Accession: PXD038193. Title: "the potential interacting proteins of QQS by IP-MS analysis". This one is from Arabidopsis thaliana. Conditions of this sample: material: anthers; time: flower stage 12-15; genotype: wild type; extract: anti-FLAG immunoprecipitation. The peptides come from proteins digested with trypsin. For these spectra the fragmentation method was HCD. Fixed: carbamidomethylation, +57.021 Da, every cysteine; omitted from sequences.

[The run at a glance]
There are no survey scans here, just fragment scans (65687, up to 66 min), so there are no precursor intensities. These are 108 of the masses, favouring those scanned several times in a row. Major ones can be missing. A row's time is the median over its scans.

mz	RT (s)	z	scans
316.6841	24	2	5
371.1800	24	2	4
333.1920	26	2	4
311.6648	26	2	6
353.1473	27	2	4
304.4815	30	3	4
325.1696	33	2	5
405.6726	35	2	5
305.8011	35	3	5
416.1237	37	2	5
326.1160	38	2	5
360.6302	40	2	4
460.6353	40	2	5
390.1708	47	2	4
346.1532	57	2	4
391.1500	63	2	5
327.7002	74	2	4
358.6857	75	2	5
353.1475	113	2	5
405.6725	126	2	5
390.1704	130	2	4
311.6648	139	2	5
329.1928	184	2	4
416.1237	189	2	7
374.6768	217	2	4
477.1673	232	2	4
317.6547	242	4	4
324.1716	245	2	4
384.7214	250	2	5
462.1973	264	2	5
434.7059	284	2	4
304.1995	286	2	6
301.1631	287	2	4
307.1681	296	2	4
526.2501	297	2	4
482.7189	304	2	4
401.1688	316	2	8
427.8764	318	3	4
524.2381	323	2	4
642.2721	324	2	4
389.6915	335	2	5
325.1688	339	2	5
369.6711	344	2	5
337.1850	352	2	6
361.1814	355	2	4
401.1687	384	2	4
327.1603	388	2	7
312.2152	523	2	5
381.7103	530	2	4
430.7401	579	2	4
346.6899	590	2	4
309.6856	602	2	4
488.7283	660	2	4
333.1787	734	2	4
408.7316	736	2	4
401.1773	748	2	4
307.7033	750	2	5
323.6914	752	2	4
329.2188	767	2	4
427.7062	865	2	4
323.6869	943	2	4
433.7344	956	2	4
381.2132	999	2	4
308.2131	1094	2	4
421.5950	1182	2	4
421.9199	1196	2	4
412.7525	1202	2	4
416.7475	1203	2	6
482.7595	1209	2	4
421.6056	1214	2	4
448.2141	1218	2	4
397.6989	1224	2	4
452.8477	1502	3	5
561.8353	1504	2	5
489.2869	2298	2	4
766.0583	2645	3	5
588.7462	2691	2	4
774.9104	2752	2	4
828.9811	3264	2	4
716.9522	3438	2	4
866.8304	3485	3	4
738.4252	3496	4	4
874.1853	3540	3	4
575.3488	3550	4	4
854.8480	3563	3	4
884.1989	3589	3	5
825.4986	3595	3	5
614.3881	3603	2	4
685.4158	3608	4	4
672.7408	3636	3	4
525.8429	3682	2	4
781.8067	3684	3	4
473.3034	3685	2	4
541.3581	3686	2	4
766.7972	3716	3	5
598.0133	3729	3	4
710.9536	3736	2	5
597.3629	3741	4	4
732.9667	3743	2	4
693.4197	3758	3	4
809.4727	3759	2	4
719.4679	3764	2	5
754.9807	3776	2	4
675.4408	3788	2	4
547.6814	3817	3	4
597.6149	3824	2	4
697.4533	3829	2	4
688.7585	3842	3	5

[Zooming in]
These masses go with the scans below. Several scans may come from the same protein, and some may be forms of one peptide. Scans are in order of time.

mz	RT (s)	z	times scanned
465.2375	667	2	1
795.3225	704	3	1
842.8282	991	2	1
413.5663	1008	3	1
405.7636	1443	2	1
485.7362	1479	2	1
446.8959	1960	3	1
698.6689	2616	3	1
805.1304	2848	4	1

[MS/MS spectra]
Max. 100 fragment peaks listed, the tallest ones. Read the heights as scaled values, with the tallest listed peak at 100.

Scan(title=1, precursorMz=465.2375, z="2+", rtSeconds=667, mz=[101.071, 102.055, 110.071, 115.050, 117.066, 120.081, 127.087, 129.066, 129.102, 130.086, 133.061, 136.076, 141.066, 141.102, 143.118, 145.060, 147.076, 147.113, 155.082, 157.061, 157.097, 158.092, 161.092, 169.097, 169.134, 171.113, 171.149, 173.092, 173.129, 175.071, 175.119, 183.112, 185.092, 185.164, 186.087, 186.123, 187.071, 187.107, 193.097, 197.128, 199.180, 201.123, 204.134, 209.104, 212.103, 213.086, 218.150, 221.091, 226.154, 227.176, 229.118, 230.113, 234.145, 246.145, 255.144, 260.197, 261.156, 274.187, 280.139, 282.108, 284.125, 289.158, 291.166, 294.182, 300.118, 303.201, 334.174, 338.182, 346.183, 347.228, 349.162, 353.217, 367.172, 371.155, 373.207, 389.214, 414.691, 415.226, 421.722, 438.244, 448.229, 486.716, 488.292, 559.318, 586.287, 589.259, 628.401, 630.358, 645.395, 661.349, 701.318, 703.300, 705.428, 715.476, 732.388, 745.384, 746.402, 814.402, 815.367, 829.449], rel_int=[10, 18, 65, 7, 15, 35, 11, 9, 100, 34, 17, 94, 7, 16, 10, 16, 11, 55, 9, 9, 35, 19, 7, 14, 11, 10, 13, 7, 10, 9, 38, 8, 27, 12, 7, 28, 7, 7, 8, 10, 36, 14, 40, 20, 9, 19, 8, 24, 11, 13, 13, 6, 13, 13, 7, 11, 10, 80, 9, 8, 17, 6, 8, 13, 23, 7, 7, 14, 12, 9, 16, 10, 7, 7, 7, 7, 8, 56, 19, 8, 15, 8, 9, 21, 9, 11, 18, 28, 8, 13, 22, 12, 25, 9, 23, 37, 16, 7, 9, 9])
Peak identities: 175.119: y1+; 274.187: y2+; 389.214: y3+; 559.318: y5+; 630.358: y6+; 745.384: y7+; 421.722: y8++; 185.092: b2+; 300.118: b3+; 371.155: b4+; 158.092: y1-NH3+; 282.108: b3-H2O+; 157.097: a2+; 284.125: int. PDA
Candidate sequences: {"SPDAAVDVR": 0.99}
From: E3 ubiquitin-protein ligase KEG (KEG, Q9FY48)

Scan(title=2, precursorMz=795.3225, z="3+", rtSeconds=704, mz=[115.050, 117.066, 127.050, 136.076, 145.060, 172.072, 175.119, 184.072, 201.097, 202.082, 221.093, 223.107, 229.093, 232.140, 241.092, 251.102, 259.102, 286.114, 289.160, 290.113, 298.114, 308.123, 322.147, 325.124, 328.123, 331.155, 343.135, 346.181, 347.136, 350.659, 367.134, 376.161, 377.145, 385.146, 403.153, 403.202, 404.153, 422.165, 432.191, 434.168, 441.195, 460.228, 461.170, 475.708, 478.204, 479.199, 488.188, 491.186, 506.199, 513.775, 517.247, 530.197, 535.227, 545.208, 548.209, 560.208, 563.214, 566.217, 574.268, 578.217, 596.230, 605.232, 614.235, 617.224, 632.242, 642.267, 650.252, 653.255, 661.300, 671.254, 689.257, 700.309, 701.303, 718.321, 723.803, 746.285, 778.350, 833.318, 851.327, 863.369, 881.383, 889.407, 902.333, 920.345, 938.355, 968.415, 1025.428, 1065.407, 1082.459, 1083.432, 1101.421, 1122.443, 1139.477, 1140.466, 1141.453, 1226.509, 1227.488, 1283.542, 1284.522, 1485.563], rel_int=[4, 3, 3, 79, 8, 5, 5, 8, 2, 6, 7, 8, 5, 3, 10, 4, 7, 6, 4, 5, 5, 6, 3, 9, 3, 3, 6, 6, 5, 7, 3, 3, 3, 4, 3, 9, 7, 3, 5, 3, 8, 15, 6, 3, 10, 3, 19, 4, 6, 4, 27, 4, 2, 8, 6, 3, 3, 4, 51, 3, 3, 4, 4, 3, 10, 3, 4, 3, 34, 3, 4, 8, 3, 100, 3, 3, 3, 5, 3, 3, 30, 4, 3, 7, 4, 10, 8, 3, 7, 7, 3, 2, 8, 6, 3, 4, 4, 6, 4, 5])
Peak identities: 175.119: y1+; 232.140: y2+; 289.160: y3+; 346.181: y4+; 403.202: y5+; 460.228: y6+; 517.247: y7+; 574.268: y8+; 661.300: y9+; 331.155: y9++; 718.321: y10+; 881.383: y11+; 441.195: y11++; 968.415: y12+; 1025.428: y13+; 1082.459: y14+; 1139.477: y15+; 1226.509: y16+; 1283.542: y17+; 642.267: y17++; 723.803: y18++; 115.050: b2+; 172.072: b3+; 229.093: b4+; 286.114: b5+; 343.135: b6+; 506.199: b7+; 563.214: b8+; 650.252: b9+; 851.327: b12+; 938.355: b13+; 1101.421: b14+; 322.147: y9-H2O++; 700.309: y10-H2O+; 350.659: y10-H2O++; 863.369: y11-H2O+; 432.191: y11-H2O++; 475.708: y12-H2O++; 1122.443: y15-NH3+; 325.124: b6-H2O+; 488.188: b7-H2O+; 545.208: b8-H2O+; 632.242: b9-H2O+; 689.257: b10-H2O+; 746.285: b11-H2O+; 833.318: b12-H2O+; 920.345: b13-H2O+; 1485.563: b20-H2O+; 201.097: a4+; 478.204: a7+; 535.227: a8+; 117.066: int. GS-CO; 127.050: int. GS-H2O; 145.060: int. GS; 184.072: int. GSG-H2O; 202.082: int. GSG; 221.093: int. GY; 223.107: int. SY-CO; 251.102: int. SY; 259.102: int. GSGG; 290.113: int. YGS-H2O; 308.123: int. YGS; 136.076: imm. Y
Candidate sequences: {"GGGGGGYGSGGSSYGSGGGSYGSGGGGGGGR": 0.99}
From: Keratin, type II cytoskeletal 1 (KRT1, P04264, Homo sapiens) (or a close relative), a common contaminant

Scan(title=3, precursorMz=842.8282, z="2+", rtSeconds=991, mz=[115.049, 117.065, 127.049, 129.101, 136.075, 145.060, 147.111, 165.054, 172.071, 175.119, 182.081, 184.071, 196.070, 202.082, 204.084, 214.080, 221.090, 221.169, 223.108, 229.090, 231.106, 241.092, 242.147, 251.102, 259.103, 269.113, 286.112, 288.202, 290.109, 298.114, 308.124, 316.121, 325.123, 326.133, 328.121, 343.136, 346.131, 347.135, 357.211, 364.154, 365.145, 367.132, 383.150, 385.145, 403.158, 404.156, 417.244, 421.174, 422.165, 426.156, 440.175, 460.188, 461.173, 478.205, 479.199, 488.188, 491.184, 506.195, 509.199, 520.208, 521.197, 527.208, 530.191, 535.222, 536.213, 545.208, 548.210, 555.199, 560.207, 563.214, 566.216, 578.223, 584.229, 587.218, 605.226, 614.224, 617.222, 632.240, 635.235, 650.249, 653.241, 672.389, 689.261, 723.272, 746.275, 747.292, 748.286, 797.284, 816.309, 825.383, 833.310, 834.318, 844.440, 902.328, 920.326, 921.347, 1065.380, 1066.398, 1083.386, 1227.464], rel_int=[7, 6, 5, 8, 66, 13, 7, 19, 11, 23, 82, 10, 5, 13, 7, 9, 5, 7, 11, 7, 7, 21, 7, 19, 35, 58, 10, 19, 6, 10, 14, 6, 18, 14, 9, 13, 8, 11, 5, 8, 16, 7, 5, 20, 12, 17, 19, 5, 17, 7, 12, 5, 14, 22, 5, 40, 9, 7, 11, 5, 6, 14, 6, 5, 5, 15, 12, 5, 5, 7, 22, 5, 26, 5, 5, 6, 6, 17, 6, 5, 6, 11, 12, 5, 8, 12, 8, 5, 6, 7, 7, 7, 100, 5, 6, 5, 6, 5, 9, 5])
Compared with scan 2, this peptide measures about 699.30 Da lighter. Recurring here: scan 2's b2+, b3+, b4+, b5+, b6+, b7+, b8+ and b9+. Moved by the same mass: that scan's y11+ to 182.081 (y1+ here), y12+ to 269.113 (y2+ here), y13+ to 326.133 (y3+ here), y14+ to 383.150 (y4+ here), y15+ to 440.175 (y5+ here).
Peak identities: 182.081: y1+; 269.113: y2+; 326.133: y3+; 383.150: y4+; 440.175: y5+; 527.208: y6+; 584.229: y7+; 747.292: y8+; 834.318: y9+; 921.347: y10+; 115.049: b2+; 172.071: b3+; 229.090: b4+; 286.112: b5+; 343.136: b6+; 506.195: b7+; 563.214: b8+; 650.249: b9+; 251.102: y2-H2O+; 308.124: y3-H2O+; 365.145: y4-H2O+; 422.165: y5-H2O+; 509.199: y6-H2O+; 566.216: y7-H2O+; 816.309: y9-H2O+; 325.123: b6-H2O+; 488.188: b7-H2O+; 545.208: b8-H2O+; 632.240: b9-H2O+; 689.261: b10-H2O+; 746.275: b11-H2O+; 833.310: b12-H2O+; 920.326: b13-H2O+; 1083.386: b14-H2O+; 1227.464: b16-H2O+; 478.205: a7+; 535.222: a8+; 117.065: int. GS-CO; 127.049: int. GS-H2O; 145.060: int. GS; 184.071: int. GSG-H2O; 202.082: int. GSG; 221.090: int. GY; 259.103: int. GSGG; 136.075: imm. Y
Candidate sequences: {"GGGGGGYGSGGSSYGSGGGSY": 0.99}
From: Keratin, type II cytoskeletal 1 (KRT1, P04264, Homo sapiens) (or a close relative), a common contaminant

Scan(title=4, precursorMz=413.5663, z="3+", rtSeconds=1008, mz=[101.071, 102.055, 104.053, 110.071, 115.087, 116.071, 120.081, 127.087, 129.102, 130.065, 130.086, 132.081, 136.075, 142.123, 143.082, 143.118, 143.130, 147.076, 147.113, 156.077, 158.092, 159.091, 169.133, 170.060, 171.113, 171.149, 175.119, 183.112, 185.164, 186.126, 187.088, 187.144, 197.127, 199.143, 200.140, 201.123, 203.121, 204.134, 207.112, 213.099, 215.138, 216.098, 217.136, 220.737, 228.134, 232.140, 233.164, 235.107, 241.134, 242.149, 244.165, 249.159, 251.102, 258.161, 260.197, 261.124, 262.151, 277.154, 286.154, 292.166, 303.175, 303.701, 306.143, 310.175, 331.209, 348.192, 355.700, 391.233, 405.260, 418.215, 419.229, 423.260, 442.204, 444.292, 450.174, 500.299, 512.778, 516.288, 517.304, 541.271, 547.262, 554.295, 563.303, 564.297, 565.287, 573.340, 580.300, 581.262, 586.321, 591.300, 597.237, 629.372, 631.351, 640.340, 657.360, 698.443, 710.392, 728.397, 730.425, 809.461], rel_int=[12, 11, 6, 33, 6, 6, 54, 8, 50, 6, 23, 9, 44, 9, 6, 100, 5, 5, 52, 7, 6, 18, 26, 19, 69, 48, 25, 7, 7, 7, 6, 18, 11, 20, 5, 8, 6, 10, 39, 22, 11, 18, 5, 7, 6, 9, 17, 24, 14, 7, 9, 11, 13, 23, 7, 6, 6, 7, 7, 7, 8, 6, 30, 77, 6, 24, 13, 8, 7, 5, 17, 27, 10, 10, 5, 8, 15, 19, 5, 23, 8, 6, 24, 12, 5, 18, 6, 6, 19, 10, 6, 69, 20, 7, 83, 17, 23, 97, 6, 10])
Peak identities: 175.119: y1+; 232.140: y2+; 331.209: y3+; 444.292: y4+; 573.340: y5+; 710.392: y6+; 355.700: y6++; 809.461: y7+; 512.778: y9++; 563.303: y10++; 215.138: b2+; 158.092: y1-NH3+; 554.295: y10-H2O++; 197.127: b2-H2O+; 187.144: a2+; 101.071: imm. Q; 102.055: imm. E; 110.071: imm. H
Candidate sequences: {"LTSQVHEIVGR": 0.90}
From: Alpha,alpha-trehalose-phosphate synthase [UDP-forming] 1 (TPS1, Q9SYM4)
Likely interfering peptide: VAAYIYK [z=2] - 147.113: y1+; 171.113: b2+; 242.149: b3+; 310.175: y2+; 423.260: y3+; 586.321: y4+; 657.360: y5+; 728.397: y6+

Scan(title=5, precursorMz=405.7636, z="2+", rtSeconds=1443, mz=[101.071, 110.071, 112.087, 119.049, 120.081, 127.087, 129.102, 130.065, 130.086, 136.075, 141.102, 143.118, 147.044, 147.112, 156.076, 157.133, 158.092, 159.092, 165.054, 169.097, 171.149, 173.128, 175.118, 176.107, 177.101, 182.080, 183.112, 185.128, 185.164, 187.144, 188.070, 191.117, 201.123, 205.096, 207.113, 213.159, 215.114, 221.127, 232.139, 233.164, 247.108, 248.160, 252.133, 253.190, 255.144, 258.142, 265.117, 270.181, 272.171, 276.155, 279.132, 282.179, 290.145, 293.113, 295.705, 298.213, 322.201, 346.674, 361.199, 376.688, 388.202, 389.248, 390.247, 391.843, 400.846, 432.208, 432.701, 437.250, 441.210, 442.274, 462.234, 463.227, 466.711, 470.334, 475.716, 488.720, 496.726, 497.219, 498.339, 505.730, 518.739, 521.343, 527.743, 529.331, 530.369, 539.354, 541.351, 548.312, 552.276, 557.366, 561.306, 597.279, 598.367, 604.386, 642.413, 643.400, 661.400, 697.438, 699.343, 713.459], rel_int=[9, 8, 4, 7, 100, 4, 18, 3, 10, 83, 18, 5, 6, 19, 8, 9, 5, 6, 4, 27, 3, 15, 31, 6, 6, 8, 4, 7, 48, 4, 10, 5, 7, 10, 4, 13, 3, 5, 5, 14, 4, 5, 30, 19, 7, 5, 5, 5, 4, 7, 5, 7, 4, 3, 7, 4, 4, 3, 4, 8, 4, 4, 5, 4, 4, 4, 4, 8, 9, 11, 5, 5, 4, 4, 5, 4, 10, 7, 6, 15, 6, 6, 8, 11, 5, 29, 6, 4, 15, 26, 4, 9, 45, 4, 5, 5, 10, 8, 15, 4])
Peak identities: 175.118: y1+; 272.171: y2+; 442.274: y4+; 541.351: y5+; 598.367: y6+; 697.438: y7+; 213.159: b2+; 270.181: b3+; 539.354: b6+; 158.092: y1-NH3+; 255.144: y2-NH3+; 521.343: b6-H2O+; 185.164: a2+; 112.087: imm. R-NH3
Candidate sequences: {"IVGVGIPR": 0.99}
From: E3 ubiquitin-protein ligase KEG (KEG, Q9FY48)

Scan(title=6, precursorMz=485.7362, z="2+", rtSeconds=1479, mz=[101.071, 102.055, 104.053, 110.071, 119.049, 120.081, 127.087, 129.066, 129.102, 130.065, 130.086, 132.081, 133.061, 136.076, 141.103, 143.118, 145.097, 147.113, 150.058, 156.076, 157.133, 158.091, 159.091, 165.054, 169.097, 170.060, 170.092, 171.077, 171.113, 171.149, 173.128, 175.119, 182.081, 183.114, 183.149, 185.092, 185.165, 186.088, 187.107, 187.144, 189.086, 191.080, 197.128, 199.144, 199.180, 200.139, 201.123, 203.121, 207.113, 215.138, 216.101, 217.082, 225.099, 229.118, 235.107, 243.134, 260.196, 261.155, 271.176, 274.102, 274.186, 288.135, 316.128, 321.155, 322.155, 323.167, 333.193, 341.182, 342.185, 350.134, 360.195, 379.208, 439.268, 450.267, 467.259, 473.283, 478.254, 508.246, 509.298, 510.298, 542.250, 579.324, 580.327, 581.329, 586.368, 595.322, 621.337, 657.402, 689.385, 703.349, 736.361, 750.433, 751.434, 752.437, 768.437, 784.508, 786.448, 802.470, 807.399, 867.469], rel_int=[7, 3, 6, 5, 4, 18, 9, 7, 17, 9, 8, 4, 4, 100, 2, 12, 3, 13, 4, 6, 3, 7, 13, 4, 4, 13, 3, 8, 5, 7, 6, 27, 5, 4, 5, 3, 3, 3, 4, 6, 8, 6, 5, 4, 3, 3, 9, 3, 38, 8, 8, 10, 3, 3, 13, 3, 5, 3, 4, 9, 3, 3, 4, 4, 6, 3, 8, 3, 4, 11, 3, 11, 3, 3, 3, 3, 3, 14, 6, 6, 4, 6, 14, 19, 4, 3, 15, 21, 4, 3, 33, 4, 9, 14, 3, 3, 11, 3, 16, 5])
Peak identities: 175.119: y1+; 379.208: y3+; 508.246: y4+; 621.337: y5+; 736.361: y6+; 807.399: y7+; 235.107: b2+; 350.134: b3+; 158.091: y1-NH3+; 207.113: a2+; 102.055: imm. E; 120.081: imm. F; 136.076: imm. Y
Candidate sequences: {"YADIEFGR": 0.99}
From: Alpha,alpha-trehalose-phosphate synthase [UDP-forming] 1 (TPS1, Q9SYM4)

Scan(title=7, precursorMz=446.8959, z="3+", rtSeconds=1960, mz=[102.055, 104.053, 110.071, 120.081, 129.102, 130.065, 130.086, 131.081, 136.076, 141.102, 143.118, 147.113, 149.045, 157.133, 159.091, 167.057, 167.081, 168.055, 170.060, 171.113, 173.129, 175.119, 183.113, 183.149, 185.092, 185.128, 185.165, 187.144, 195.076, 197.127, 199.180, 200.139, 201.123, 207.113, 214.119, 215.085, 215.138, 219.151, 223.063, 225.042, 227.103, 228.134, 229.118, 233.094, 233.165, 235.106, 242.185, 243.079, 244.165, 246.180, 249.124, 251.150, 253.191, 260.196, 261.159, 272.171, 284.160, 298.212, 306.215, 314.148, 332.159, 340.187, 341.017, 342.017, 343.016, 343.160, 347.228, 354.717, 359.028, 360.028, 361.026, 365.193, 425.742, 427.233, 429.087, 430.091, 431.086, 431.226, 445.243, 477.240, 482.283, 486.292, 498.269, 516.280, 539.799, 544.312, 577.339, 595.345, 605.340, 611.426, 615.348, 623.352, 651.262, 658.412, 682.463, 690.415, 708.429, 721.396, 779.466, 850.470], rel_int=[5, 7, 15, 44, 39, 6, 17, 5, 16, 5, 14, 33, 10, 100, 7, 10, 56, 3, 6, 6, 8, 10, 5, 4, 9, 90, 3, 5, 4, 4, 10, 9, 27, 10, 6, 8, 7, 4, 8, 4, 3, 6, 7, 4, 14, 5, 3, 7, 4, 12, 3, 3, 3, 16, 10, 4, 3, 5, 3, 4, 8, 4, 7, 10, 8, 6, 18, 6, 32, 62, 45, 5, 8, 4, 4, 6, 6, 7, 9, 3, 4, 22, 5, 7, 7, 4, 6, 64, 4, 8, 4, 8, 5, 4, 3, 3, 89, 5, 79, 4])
Peak identities: 147.113: y1+; 260.196: y2+; 486.292: y4+; 623.352: y5+; 850.470: y7+; 425.742: y7++; 482.283: y8++; 539.799: y9++; 129.102: y1-H2O+; 130.086: y1-NH3+; 242.185: y2-H2O+; 605.340: y5-H2O+; 243.079: b2-H2O+; 102.055: a1+; 233.094: a2+; 104.053: imm. M; 110.071: imm. H
Candidate sequences: {"EMDLNLHPELK": 0.90}
From: Alpha,alpha-trehalose-phosphate synthase [UDP-forming] 1 (TPS1, Q9SYM4)

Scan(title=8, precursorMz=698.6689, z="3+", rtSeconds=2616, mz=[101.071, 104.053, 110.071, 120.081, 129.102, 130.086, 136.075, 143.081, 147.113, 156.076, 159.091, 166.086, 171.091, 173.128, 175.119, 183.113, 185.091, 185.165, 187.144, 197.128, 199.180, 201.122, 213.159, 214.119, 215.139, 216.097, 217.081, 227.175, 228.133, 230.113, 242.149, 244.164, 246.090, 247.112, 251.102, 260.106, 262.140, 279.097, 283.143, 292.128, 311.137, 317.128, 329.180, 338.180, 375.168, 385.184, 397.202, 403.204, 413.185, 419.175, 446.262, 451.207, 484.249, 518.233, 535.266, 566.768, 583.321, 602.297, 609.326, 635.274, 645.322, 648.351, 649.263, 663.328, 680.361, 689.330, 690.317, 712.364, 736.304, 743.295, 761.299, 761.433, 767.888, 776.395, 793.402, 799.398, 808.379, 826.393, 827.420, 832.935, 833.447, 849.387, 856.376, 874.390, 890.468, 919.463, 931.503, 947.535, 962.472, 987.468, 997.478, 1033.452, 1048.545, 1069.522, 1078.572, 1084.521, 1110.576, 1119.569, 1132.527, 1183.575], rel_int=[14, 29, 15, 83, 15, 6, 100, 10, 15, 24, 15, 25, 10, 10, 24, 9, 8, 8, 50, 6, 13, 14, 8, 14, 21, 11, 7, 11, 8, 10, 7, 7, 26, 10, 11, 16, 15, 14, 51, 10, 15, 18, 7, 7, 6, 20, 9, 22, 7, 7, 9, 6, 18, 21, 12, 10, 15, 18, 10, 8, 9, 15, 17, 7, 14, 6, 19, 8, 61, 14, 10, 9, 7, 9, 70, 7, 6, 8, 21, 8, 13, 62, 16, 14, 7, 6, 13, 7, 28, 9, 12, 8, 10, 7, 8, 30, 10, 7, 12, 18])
Peak identities: 175.119: y1+; 403.204: y3+; 518.233: y4+; 736.304: y6+; 849.387: y7+; 962.472: y8+; 260.106: b2+; 602.297: b5+; 689.330: b6+; 1033.452: b9+; 1132.527: b10+; 329.180: int. QIS; 101.071: imm. Q; 104.053: imm. M
Candidate sequences: {"MQTQISETNVILSMDNNR": 0.99}
From: Keratin, type II cytoskeletal 1 (KRT1, P04264, Homo sapiens) (or a close relative), a common contaminant

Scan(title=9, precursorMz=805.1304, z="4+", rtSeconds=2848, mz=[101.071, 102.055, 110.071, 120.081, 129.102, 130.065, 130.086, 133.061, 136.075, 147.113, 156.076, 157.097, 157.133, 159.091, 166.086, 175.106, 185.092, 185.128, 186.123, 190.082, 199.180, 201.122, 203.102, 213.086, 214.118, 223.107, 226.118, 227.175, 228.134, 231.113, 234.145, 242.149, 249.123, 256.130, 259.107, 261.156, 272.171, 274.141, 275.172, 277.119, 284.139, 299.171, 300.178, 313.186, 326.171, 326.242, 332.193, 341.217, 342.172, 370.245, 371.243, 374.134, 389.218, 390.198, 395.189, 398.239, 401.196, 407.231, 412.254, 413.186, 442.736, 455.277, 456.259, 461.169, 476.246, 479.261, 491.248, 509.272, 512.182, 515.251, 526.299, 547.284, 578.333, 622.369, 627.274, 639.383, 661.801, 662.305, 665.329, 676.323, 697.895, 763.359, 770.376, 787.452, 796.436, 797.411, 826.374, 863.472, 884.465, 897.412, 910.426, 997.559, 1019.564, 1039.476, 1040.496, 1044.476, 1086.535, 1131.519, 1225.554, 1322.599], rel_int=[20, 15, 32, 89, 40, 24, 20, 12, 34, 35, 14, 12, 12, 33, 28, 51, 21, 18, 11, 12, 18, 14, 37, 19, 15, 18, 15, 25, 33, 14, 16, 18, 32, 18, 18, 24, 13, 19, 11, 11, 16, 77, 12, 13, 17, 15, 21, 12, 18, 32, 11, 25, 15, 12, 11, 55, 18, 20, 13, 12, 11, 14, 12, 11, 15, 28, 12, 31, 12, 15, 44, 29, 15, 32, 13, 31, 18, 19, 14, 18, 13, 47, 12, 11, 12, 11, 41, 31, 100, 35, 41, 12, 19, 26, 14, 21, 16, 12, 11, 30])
Peak identities: -
Candidate sequences: unknown

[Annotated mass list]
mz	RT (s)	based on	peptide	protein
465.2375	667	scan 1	SPDAAVDVR	KEG
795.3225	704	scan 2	GGGGGGYGSGGSSYGSGGGSYGSGGGGGGGR	KRT1 of Homo sapiens (or a close relative), a contaminant
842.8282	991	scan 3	GGGGGGYGSGGSSYGSGGGSY	KRT1 of Homo sapiens (or a close relative), a contaminant
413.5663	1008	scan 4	LTSQVHEIVGR	TPS1
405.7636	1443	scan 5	IVGVGIPR	KEG
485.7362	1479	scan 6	YADIEFGR	TPS1
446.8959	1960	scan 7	EMDLNLHPELK	TPS1
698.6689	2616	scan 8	MQTQISETNVILSMDNNR	KRT1 of Homo sapiens (or a close relative), a contaminant
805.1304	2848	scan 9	unknown	-

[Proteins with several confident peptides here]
- Scans 1 and 5: 2 peptides of E3 ubiquitin-protein ligase KEG (KEG, Q9FY48). These scans cover residues 392-399 and 819-827 of its 1625 residues.
- Scans 2, 3 and 8: 3 peptides of Keratin, type II cytoskeletal 1 (KRT1, P04264, Homo sapiens), a common contaminant. These scans cover residues 326-343 and 519-549 of its 644 residues.
- Scans 4, 6 and 7: 3 peptides of Alpha,alpha-trehalose-phosphate synthase [UDP-forming] 1 (TPS1, Q9SYM4). These scans cover residues 416-426, 616-626 and 722-729 of its 942 residues.